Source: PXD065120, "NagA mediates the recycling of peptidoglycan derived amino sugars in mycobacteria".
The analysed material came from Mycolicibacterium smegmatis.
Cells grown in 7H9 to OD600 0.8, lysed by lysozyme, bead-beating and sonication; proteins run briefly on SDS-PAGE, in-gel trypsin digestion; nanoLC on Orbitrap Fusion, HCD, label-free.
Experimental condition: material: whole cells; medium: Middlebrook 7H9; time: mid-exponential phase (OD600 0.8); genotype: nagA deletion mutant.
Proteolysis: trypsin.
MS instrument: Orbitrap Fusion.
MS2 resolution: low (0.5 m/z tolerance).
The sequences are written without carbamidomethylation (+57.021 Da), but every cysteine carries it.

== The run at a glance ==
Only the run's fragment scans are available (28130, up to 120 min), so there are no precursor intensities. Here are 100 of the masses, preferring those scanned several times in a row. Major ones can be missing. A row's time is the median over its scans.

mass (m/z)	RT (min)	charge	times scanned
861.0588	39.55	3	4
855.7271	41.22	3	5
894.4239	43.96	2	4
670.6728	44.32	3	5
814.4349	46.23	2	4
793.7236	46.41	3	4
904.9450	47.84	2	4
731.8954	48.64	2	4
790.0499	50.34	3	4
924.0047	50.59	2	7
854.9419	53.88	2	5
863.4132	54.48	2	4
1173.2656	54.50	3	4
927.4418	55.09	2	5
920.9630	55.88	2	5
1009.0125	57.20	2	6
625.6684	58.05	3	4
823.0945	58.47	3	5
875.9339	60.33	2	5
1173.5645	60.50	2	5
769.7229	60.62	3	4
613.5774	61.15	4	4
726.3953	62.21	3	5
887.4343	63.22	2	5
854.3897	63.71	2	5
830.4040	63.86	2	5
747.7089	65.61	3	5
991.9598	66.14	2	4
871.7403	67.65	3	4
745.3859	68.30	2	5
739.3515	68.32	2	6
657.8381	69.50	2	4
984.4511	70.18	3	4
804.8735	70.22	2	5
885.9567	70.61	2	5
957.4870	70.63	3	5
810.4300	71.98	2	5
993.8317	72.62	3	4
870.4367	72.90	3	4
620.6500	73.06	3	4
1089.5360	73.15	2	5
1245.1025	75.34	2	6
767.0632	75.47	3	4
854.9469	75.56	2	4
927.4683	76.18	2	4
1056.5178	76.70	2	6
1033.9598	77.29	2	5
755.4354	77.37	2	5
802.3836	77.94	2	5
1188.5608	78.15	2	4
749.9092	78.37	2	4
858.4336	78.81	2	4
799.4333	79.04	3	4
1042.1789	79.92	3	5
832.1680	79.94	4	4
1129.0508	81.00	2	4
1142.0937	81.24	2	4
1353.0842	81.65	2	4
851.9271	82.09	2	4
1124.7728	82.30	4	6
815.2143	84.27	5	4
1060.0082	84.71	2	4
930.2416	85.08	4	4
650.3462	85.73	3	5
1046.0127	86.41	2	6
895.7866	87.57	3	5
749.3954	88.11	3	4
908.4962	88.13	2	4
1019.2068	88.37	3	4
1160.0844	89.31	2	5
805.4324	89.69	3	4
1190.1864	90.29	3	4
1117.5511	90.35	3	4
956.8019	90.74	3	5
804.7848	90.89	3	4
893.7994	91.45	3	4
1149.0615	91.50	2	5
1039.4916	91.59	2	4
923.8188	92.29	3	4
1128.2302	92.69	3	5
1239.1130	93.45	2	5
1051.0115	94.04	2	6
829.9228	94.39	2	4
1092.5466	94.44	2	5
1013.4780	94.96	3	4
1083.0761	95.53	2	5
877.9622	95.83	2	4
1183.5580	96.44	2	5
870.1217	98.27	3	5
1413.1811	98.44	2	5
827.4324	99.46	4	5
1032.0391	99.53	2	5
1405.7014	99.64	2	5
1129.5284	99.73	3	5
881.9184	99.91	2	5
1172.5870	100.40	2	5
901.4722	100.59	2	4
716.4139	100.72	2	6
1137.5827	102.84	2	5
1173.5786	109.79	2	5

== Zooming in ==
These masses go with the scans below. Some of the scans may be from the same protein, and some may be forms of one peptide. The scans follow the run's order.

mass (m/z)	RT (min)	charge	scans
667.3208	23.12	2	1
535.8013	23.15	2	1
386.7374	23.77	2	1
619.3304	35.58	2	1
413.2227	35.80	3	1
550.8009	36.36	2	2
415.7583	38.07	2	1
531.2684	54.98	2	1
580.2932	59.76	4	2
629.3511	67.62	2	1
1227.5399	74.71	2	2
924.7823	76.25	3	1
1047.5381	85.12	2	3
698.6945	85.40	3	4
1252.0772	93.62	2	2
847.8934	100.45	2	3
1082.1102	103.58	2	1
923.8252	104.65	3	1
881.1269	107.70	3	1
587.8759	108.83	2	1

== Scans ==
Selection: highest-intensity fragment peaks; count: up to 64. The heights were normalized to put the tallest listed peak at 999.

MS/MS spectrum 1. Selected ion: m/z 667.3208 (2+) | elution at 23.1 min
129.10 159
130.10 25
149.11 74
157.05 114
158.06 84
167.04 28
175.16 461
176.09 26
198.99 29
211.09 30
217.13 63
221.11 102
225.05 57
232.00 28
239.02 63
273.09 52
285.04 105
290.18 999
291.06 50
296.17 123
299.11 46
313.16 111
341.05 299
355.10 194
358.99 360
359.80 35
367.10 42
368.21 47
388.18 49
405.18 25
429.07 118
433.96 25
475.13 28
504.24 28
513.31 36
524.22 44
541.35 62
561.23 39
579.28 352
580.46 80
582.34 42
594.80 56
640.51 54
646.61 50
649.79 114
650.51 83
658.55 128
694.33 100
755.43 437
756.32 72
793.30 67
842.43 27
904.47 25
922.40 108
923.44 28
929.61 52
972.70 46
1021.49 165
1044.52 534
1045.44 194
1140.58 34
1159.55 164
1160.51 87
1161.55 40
Peaks accounted for: 175.16: y1, 290.18: y2, 405.18: y3, 579.28: y5, 694.33: y6, 793.30: y7, 922.40: y8, 1021.49: y9, 157.05: b2, 313.16: b3, 541.35: b5, 640.51: b6, 755.43: b7, 842.43: b8, 929.61: b9, 1044.52: b10, 1159.55: b11, 273.09: y2-NH3, 475.13: y4-NH3, 561.23: y5-H2O, 904.47: y8-H2O, 296.17: b3-NH3, 524.22: b5-NH3, 129.10: a2, 513.31: a5, 658.55: parent-H2O^2, 580.46: y5 iso1, 756.32: b7 iso1, 923.44: y8 iso1, 1045.44: b10 iso1
ID: GVRVEVDSSDDR - confident, 99%

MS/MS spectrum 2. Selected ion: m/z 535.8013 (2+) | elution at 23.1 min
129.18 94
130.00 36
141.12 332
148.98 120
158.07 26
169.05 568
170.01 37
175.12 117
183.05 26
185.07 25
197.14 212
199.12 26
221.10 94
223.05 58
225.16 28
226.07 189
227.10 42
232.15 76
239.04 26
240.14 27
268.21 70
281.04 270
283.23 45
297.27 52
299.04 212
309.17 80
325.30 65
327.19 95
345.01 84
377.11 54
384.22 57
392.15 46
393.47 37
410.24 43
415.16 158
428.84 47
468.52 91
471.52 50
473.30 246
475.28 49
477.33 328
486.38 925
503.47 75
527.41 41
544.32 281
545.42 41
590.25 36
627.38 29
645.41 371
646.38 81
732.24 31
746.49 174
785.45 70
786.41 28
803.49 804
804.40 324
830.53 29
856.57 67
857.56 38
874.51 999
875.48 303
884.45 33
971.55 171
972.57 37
Peaks accounted for: 175.12: y1, 473.30: y5, 544.32: y6, 645.41: y7, 746.49: y8, 803.49: y9, 874.51: y10, 971.55: y11, 486.38: y11^2, 197.14: b2, 268.21: b3, 325.30: b4, 158.07: y1-NH3, 327.19: y3-H2O, 785.45: y9-H2O, 856.57: y10-H2O, 477.33: y11-H2O^2, 169.05: a2, 240.14: a3, 297.27: a4, 545.42: y6 iso1, 646.38: y7 iso1, 804.40: y9 iso1, 857.56: y10-H2O iso1, 875.48: y10 iso1, 972.57: y11 iso1
ID: VPAGTTAGAAVR - confident, 99%

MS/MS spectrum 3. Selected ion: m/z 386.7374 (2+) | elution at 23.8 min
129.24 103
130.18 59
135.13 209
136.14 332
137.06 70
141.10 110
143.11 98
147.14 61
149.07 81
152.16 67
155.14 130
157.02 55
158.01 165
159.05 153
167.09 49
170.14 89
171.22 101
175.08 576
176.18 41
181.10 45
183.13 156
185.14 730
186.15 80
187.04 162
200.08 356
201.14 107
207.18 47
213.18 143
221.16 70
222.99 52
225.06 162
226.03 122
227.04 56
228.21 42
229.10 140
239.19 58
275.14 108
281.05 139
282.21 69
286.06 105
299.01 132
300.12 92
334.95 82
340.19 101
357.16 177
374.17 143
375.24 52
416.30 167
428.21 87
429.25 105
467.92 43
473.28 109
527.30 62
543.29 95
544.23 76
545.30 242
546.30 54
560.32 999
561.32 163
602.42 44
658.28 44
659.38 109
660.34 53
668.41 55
Peaks accounted for: 175.08: y1, 374.17: y3, 473.28: y4, 560.32: y5, 659.38: y6, 213.18: b2, 157.02: y1-H2O, 357.16: y3-NH3, 543.29: y5-NH3, 185.14: a2, 375.24: y3 iso1, 561.32: y5 iso1, 660.34: y6 iso1
ID: LVSVAQR - likely, 80% or something unlisted - unlikely, 20%

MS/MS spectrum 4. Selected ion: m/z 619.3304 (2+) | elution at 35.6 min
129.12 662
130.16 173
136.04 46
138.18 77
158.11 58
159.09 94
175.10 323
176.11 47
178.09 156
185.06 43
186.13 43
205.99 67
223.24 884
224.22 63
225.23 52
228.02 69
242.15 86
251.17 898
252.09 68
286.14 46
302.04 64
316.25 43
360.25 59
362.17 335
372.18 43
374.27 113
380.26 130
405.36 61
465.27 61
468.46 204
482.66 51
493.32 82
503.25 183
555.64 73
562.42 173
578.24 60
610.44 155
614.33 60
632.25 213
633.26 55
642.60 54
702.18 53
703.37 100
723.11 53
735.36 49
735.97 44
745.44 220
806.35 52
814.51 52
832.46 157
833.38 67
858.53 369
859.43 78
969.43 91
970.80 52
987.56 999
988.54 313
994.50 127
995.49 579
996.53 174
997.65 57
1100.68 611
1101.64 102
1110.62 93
Peaks accounted for: 175.10: y1, 374.27: y3, 503.25: y4, 632.25: y5, 745.44: y6, 858.53: y7, 987.56: y8, 1100.68: y9, 251.17: b2, 380.26: b3, 493.32: b4, 735.36: b6, 468.46: b8^2, 158.11: y1-NH3, 286.14: y2-NH3, 614.33: y5-H2O, 362.17: b3-H2O, 223.24: a2, 465.27: a4, 610.44: parent-H2O^2, 633.26: y5 iso1, 859.43: y7 iso1, 988.54: y8 iso1, 1101.64: y9 iso1
ID: HLELIEEAQR - confident, 99%

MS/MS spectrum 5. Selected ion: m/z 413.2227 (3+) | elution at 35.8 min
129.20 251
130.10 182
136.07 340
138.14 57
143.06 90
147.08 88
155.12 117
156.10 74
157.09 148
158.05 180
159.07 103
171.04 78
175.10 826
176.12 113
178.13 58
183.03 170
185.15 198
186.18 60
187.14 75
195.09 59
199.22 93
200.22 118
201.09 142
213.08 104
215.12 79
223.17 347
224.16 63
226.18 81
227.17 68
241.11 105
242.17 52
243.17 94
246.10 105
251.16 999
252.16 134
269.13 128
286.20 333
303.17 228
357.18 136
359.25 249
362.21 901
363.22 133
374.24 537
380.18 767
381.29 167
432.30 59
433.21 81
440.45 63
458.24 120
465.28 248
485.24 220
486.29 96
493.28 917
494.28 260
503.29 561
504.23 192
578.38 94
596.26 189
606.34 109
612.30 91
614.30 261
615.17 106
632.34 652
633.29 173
Same neutral mass as scan 4, in a different charge state and at about the same time. Recurring here: scan 4's b2, b3, b4, y1, y3, y4 and y5.
Peaks accounted for: 175.10: y1, 303.17: y2, 374.24: y3, 503.29: y4, 632.34: y5, 251.16: b2, 380.18: b3, 493.28: b4, 606.34: b5, 157.09: y1-H2O, 158.05: y1-NH3, 286.20: y2-NH3, 357.18: y3-NH3, 362.21: b3-H2O, 223.17: a2, 465.28: a4, 485.24: y4-H2O or y8-H2O^2, 363.22: b3-H2O iso1, 381.29: b3 iso1, 504.23: y4 iso1, 633.29: y5 iso1
ID: HLELIEEAQR - confident, 99%

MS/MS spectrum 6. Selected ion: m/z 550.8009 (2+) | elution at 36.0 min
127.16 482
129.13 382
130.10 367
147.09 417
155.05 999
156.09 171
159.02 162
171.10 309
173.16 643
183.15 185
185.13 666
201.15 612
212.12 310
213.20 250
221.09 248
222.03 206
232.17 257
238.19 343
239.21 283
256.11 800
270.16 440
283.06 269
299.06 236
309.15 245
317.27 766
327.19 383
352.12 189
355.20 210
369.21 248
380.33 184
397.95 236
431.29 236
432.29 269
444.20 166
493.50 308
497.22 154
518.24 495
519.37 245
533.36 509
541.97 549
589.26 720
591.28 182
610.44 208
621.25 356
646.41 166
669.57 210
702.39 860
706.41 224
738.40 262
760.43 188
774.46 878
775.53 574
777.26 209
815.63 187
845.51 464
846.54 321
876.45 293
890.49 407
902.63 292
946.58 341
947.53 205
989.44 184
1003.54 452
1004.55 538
Peaks accounted for: 147.09: y1, 317.27: y3, 432.29: y4, 533.36: y5, 646.41: y6, 774.46: y8, 845.51: y9, 946.58: y10, 1003.54: y11, 155.05: b2, 256.11: b3, 327.19: b4, 129.13: y1-H2O, 238.19: b3-H2O, 309.15: b4-H2O, 127.16: a2, 541.97: parent-H2O^2, 775.53: y8 iso1, 846.54: y9 iso1, 947.53: y10 iso1
ID: PGTAAGLTDGLK - probable, 90%

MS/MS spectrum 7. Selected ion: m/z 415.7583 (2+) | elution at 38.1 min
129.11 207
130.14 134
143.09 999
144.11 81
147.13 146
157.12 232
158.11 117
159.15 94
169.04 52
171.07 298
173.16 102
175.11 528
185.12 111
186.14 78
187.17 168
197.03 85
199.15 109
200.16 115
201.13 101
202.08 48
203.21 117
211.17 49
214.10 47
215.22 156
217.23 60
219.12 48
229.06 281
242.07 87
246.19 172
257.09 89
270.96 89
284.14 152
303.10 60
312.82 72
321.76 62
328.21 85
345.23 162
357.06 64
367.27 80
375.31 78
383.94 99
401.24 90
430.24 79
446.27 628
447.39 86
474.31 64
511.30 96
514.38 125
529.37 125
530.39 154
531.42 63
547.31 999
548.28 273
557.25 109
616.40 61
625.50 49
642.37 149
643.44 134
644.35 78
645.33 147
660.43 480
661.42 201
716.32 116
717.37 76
Peaks accounted for: 175.11: y1, 246.19: y2, 345.23: y3, 446.27: y4, 547.31: y5, 660.43: y6, 171.07: b2, 284.14: b3, 157.12: y1-H2O, 328.21: y3-NH3, 642.37: y6-H2O, 367.27: b4-H2O, 143.09: a2, 447.39: y4 iso1, 548.28: y5 iso1, 661.42: y6 iso1
ID: GLLTTVAR - confident, 99%

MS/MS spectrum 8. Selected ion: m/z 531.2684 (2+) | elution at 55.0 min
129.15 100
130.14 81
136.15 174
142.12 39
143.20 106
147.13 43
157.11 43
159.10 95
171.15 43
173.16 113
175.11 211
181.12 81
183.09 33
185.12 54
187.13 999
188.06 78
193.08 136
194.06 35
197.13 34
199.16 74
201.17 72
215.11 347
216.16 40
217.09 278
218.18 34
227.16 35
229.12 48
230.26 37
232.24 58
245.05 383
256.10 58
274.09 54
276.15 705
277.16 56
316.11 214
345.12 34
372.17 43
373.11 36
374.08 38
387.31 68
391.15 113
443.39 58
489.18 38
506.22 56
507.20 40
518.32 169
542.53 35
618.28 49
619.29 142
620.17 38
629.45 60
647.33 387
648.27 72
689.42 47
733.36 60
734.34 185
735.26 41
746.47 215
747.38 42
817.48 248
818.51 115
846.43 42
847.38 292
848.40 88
Peaks accounted for: 175.11: y1, 274.09: y2, 387.31: y3, 518.32: y4, 647.33: y5, 746.47: y6, 817.48: y7, 245.05: b2, 316.11: b3, 157.11: y1-H2O, 227.16: b2-H2O, 217.09: a2, 648.27: y5 iso1, 747.38: y6 iso1, 818.51: y7 iso1
ID: DEAVEMIVR - confident, 99%

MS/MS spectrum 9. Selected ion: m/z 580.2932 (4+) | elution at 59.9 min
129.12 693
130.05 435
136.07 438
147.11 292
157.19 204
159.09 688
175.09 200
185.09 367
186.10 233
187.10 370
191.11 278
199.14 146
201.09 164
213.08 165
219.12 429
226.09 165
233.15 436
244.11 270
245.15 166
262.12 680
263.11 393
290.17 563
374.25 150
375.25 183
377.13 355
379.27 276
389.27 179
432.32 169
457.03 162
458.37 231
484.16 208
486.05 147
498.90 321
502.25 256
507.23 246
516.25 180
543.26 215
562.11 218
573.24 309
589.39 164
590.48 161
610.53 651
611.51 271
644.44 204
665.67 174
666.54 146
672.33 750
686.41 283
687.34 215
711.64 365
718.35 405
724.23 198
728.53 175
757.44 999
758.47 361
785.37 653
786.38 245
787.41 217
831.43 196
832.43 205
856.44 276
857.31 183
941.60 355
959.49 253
Peaks accounted for: 147.11: y1, 262.12: y2, 377.13: y3, 589.39: y5, 718.35: y6, 831.43: y7, 959.49: y8, 610.53: y10^2, 711.64: y18^3, 187.10: b2, 543.26: b5, 672.33: b6, 785.37: b7, 856.44: b8, 129.12: y1-H2O, 244.11: y2-H2O, 159.09: a2, 136.07: imm Y, 786.38: b7 iso1, 857.31: b8 iso1
ID: DAAREELANEPYKLELVDDK - confident, 99%

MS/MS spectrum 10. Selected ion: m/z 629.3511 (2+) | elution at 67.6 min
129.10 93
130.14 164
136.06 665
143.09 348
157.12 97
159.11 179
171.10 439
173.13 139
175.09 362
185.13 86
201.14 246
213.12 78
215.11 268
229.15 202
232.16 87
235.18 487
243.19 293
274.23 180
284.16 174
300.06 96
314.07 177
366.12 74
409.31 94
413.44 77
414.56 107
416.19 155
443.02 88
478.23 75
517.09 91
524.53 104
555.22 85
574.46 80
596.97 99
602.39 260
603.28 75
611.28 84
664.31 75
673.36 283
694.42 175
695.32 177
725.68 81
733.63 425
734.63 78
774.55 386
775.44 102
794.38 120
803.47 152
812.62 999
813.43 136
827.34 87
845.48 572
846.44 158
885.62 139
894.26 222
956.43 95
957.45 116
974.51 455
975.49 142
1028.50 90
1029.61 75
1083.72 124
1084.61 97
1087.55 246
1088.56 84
Peaks accounted for: 175.09: y1, 416.19: y3, 602.39: y4, 673.36: y5, 774.55: y6, 845.48: y7, 974.51: y8, 1087.55: y9, 171.10: b2, 284.16: b3, 1083.72: b10, 157.12: y1-H2O, 957.45: y8-NH3, 143.09: a2, 159.11: imm W, 603.28: y4 iso1, 775.44: y6 iso1, 846.44: y7 iso1, 975.49: y8 iso1, 1084.61: b10 iso1, 1088.56: y9 iso1
ID: AVLEATAWQIR - confident, 99%

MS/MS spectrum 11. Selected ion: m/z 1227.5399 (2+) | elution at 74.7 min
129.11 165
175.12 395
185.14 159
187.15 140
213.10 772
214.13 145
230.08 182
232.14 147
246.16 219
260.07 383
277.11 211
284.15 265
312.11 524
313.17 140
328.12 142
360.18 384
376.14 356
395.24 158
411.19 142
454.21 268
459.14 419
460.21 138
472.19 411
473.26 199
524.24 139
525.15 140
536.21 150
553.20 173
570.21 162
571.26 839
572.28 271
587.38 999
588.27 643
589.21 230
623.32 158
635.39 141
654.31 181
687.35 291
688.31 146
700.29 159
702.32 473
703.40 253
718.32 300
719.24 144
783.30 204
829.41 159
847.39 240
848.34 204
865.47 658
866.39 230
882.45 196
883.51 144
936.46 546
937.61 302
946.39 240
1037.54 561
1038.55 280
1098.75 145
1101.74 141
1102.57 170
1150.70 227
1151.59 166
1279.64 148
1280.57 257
Peaks accounted for: 175.12: y1, 246.16: y2, 360.18: y3, 473.26: y4, 587.38: y5, 702.32: y6, 865.47: y7, 936.46: y8, 1037.54: y9, 1150.70: y10, 1279.64: y11, 260.07: b3, 472.19: b5, 571.26: b6, 718.32: b7, 946.39: b9, 454.21: b5-H2O, 553.20: b6-H2O, 700.29: b7-H2O, 829.41: b8-H2O, 232.14: a3, 847.39: b8 or y7-H2O, 572.28: b6 iso1, 703.40: y6 iso1, 719.24: b7 iso1, 866.39: y7 iso1, 937.61: y8 iso1, 1038.55: y9 iso1, 1151.59: y10 iso1
ID: SGDPDVM(ox)EVGGDELTAYDNLNAR - confident, 99%

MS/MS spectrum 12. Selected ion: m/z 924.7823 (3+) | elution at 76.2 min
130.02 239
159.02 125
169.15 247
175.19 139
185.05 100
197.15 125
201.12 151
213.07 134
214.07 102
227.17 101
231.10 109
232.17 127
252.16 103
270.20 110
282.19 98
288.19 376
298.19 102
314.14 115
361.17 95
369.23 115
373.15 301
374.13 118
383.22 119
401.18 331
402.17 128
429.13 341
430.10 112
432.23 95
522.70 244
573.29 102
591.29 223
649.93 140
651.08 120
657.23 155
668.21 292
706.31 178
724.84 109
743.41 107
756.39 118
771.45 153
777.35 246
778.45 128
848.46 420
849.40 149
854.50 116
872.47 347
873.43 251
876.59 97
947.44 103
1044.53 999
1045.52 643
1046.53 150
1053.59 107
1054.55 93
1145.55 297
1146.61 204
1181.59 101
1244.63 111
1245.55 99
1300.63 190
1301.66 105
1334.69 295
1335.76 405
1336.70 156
Peaks accounted for: 175.19: y1, 232.17: y2, 361.17: y3, 591.29: y5, 706.31: y6, 777.35: y7, 848.46: y8, 947.44: y9, 1044.53: y10, 1145.55: y11, 1244.63: y12, 270.20: b2, 771.45: b6, 872.47: b7, 1300.63: b11, 252.16: b2-H2O, 854.50: b7-H2O, 743.41: a6, 573.29: y5-H2O or y11^2, 159.02: imm W, 778.45: y7 iso1, 849.40: y8 iso1, 873.43: b7 iso1, 1045.52: y10 iso1, 1146.61: y11 iso1, 1245.55: y12 iso1, 1301.66: b11 iso1
ID: LRDLSWTPDTDVEVTPVAADTEEGR - confident, 99%

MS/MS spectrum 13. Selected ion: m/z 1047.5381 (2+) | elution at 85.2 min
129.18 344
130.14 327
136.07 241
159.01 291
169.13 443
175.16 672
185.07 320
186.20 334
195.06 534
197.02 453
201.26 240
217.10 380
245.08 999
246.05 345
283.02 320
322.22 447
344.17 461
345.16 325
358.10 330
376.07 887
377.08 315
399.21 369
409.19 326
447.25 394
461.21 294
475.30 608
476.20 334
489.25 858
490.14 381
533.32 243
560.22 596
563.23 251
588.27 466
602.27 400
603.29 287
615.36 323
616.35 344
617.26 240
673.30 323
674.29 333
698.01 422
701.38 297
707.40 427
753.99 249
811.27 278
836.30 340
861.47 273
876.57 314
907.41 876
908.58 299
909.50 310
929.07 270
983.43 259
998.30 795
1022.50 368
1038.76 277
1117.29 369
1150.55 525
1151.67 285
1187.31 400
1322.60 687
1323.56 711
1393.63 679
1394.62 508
Peaks accounted for: 175.16: y1, 322.22: y2, 409.19: y3, 707.40: y7, 836.30: y8, 907.41: y9, 1022.50: y10, 1150.55: y11, 1322.60: y13, 1393.63: y14, 753.99: y15^2, 197.02: b2, 344.17: b3, 475.30: b4, 588.27: b5, 701.38: b6, 169.13: a2, 447.25: a4, 1038.76: parent-H2O^2, 908.58: y9 iso1, 1151.67: y11 iso1, 1323.56: y13 iso1, 1394.62: y14 iso1
ID: VPFMLLAGDKDAEAGAVSFR - confident, 99%

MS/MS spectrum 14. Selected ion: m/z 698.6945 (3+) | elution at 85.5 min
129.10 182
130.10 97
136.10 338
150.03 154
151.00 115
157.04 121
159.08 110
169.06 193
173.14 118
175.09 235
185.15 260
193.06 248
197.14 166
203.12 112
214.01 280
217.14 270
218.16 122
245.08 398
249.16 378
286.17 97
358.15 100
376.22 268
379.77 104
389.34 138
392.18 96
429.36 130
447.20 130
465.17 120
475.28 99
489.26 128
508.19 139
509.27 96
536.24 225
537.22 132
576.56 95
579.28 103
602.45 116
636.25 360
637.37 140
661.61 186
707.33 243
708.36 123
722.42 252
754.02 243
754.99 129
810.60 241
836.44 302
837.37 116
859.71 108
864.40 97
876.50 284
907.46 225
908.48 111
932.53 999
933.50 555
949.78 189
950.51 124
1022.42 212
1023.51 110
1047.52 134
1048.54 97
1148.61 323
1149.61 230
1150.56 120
The same neutral mass as scan 13, in a different charge state and at about the same time. Recurring here: that scan's b2, b4, y1, y7, y8, y9, y10 and y15^2.
Peaks accounted for: 175.09: y1, 508.19: y4, 579.28: y5, 636.25: y6, 707.33: y7, 836.44: y8, 907.46: y9, 1022.42: y10, 754.02: y15^2, 810.60: y16^2, 949.78: y18^2, 197.14: b2, 475.28: b4, 157.04: y1-H2O, 392.18: y3-NH3, 169.06: a2, 447.20: a4, 637.37: y6 iso1, 708.36: y7 iso1, 837.37: y8 iso1, 908.48: y9 iso1, 1023.51: y10 iso1
ID: VPFMLLAGDKDAEAGAVSFR - confident, 99%

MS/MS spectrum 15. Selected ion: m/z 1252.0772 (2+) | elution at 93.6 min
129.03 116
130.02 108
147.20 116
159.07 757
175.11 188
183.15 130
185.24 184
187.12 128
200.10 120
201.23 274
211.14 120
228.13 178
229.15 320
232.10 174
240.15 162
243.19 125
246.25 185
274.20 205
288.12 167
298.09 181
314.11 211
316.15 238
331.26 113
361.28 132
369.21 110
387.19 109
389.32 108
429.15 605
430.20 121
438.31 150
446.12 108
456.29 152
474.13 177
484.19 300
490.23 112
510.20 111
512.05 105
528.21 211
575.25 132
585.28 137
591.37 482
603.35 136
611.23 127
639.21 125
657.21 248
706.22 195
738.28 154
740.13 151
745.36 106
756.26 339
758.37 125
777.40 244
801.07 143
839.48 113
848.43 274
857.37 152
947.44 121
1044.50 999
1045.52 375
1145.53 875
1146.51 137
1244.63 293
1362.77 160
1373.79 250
Relative to scan 12, the neutral mass is about 269.19 Da lighter. Shared peaks include that scan's y5, y6, y7, y8, y9, y10, y11 and y12. Shifted by that mass: scan 12's b7 to 603.35 (b5 here).
Peaks accounted for: 175.11: y1, 232.10: y2, 361.28: y3, 490.23: y4, 591.37: y5, 706.22: y6, 777.40: y7, 848.43: y8, 947.44: y9, 1044.50: y10, 1145.53: y11, 1244.63: y12, 1373.79: y13, 229.15: b2, 316.15: b3, 603.35: b5, 211.14: b2-H2O, 298.09: b3-H2O, 484.19: b4-H2O, 585.28: b5-H2O, 201.23: a2, 288.12: a3, 575.25: a5, 159.07: imm W, 1045.52: y10 iso1, 1146.51: y11 iso1
ID: DLSWTPDTDVEVTPVAADTEEGR - confident, 99%

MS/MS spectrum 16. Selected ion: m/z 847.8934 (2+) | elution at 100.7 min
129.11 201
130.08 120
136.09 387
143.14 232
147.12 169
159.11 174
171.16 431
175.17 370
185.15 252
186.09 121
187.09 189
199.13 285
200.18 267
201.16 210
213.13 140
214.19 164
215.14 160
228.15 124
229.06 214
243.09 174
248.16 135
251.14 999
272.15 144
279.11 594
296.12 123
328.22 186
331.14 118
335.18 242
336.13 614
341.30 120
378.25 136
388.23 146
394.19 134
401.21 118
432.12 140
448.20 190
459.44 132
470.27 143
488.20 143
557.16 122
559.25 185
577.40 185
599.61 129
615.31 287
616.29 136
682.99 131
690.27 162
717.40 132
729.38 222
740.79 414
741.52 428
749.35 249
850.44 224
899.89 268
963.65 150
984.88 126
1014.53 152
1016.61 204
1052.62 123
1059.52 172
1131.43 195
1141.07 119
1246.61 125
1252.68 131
Peaks accounted for: 147.12: y1, 248.16: y2, 335.18: y3, 448.20: y4, 577.40: y5, 690.27: y6, 1016.61: y8, 1131.43: y9, 1246.61: y10, 279.11: b2, 336.13: b3, 129.11: y1-H2O, 251.14: a2, 136.09: imm Y
ID: DYGLDDYYLELSTK - confident, 99%

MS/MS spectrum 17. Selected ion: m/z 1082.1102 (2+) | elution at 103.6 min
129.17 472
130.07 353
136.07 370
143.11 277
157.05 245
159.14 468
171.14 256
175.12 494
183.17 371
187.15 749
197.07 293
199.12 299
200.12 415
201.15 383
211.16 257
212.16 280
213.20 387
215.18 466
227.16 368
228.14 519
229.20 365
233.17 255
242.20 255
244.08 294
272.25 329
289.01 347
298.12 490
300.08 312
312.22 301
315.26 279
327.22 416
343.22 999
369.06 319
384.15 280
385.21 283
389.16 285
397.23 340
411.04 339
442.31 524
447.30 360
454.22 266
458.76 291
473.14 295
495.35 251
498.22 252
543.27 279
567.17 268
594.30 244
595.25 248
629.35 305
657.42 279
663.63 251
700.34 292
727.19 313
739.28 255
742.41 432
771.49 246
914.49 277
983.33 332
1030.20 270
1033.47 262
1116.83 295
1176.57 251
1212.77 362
Peaks accounted for: 175.12: y1, 629.35: y7, 742.41: y8, 1212.77: y14, 663.63: y15^2, 215.18: b2, 343.22: b3, 442.31: b4, 157.05: y1-H2O, 228.14: y2-H2O, 197.07: b2-H2O, 187.15: a2, 315.26: a3
ID: TLQVVPAELGGDAGLIGAAALAR - probable, 90%

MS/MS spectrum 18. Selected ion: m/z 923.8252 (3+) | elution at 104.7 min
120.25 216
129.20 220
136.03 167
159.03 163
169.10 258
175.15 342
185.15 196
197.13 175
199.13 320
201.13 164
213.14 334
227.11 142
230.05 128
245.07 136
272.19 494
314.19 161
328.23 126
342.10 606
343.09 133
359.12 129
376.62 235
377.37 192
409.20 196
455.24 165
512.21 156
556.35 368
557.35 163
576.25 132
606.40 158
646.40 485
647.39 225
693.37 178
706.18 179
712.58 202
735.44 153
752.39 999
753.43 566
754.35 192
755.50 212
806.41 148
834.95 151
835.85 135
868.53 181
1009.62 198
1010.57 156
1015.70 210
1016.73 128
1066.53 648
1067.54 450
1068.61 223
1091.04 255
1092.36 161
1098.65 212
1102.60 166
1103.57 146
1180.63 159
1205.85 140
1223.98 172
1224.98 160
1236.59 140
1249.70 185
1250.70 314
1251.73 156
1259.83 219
Peaks accounted for: 175.15: y1, 272.19: y2, 409.20: y3, 556.35: y4, 328.23: y5^2, 752.39: y6, 1009.62: y9, 1066.53: y10, 712.58: y13^2, 755.50: b7, 868.53: b8, 1015.70: b9, 1102.60: b10, 735.44: y6-NH3, 1098.65: b21-H2O^2, 1249.70: b11 or b23^2, 120.25: imm F, 557.35: y4 iso1, 753.43: y6 iso1, 1010.57: y9 iso1, 1016.73: b9 iso1, 1067.54: y10 iso1, 1103.57: b10 iso1
ID: KLGVELDLFSFPDELGSGLPVFHPR - confident, 99%

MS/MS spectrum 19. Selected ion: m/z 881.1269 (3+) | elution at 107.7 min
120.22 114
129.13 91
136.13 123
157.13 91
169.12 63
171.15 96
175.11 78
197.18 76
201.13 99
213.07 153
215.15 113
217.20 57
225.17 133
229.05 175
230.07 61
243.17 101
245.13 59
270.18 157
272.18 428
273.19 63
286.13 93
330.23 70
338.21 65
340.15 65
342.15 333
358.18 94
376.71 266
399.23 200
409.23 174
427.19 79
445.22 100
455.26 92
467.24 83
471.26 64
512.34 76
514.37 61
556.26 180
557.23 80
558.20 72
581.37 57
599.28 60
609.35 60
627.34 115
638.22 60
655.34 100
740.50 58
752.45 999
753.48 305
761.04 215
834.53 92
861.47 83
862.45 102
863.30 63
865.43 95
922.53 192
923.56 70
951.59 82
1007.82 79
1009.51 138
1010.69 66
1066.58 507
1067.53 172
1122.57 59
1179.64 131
Against scan 18, this peptide measures about 128.09 Da lighter. Recurring here: that scan's y1, y2, y3, y4, y6, y9 and y10. Shifted by that mass: scan 18's b7 to 627.34 (b6 here), b8 to 740.50 (b7 here).
Peaks accounted for: 175.11: y1, 272.18: y2, 409.23: y3, 556.26: y4, 655.34: y5, 752.45: y6, 376.71: y6^2, 865.43: y7, 922.53: y8, 1009.51: y9, 1066.58: y10, 1179.64: y11, 761.04: y14^2, 834.53: y15^2, 951.59: y17^2, 1122.57: y20^2, 171.15: b2, 270.18: b3, 399.23: b4, 512.34: b5, 627.34: b6, 740.50: b7, 157.13: y1-H2O, 609.35: b6-H2O, 120.22: imm F, 557.23: y4 iso1, 753.48: y6 iso1, 923.56: y8 iso1, 1010.69: y9 iso1, 1067.53: y10 iso1
ID: LGVELDLFSFPDELGSGLPVFHPR - confident, 99%

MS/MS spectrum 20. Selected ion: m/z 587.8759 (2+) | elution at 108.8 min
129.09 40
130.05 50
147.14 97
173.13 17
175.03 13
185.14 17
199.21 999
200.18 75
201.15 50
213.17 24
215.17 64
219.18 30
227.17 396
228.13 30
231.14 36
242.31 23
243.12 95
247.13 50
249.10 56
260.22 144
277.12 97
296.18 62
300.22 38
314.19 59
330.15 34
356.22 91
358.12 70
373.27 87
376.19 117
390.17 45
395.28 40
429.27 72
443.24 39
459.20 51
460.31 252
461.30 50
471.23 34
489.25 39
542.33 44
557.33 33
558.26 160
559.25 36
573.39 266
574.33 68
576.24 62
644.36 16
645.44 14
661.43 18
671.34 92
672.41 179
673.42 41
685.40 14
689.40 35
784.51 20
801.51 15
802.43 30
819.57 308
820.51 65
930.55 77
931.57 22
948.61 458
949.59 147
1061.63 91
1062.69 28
Peaks accounted for: 147.14: y1, 260.22: y2, 373.27: y3, 460.31: y4, 573.39: y5, 672.41: y6, 819.57: y7, 948.61: y8, 1061.63: y9, 227.17: b2, 356.22: b3, 802.43: b7, 129.09: y1-H2O, 130.05: y1-NH3, 243.12: y2-NH3, 443.24: y4-NH3, 801.51: y7-H2O, 930.55: y8-H2O, 784.51: b7-H2O, 199.21: a2, 461.30: y4 iso1, 673.42: y6 iso1, 820.51: y7 iso1, 949.59: y8 iso1, 1062.69: y9 iso1
ID: LLEFVLSLLK - confident, 99%

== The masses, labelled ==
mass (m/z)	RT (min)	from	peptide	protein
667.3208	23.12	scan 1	GVRVEVDSSDDR	thrS
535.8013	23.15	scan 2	VPAGTTAGAAVR	thrS
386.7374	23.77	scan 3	LVSVAQR (uncertain)	glpK, if the peptide is right
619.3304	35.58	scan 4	HLELIEEAQR	thrS
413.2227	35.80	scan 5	HLELIEEAQR	thrS
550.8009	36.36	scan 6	PGTAAGLTDGLK	etfA
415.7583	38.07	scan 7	GLLTTVAR	glpK
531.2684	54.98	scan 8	DEAVEMIVR	thrS
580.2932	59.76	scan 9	DAAREELANEPYKLELVDDK	thrS
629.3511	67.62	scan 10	AVLEATAWQIR	glpK
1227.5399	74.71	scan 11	SGDPDVM(ox)EVGGDELTAYDNLNAR	thrS
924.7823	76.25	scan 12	LRDLSWTPDTDVEVTPVAADTEEGR	thrS
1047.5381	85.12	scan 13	VPFMLLAGDKDAEAGAVSFR	thrS
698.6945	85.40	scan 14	VPFMLLAGDKDAEAGAVSFR	thrS
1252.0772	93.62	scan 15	DLSWTPDTDVEVTPVAADTEEGR	thrS
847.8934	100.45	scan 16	DYGLDDYYLELSTK	thrS
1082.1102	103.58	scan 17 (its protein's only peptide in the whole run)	TLQVVPAELGGDAGLIGAAALAR	Sugar kinase (I7FY03) (rests on one peptide)
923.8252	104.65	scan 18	KLGVELDLFSFPDELGSGLPVFHPR	thrS
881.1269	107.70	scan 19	LGVELDLFSFPDELGSGLPVFHPR	thrS
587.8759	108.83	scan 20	LLEFVLSLLK	thrS

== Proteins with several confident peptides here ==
- Scans 1, 2, 4, 5, 8, 9, 11, 12, 13, 14, 15, 16, 18, 19 and 20: 13 peptides of Threonine--tRNA ligase (thrS, A0QWG2). These scans cover residues 15-26, 49-73, 148-190, 250-259, 264-288, 432-455, 599-610, 623-642 and 655-663 of its 684 residues.
- Scans 7 and 10: 2 peptides of Glycerol kinase (glpK, A0R726). These scans cover residues 285-292 and 380-390 of its 505 residues. Scan 3 may belong here too.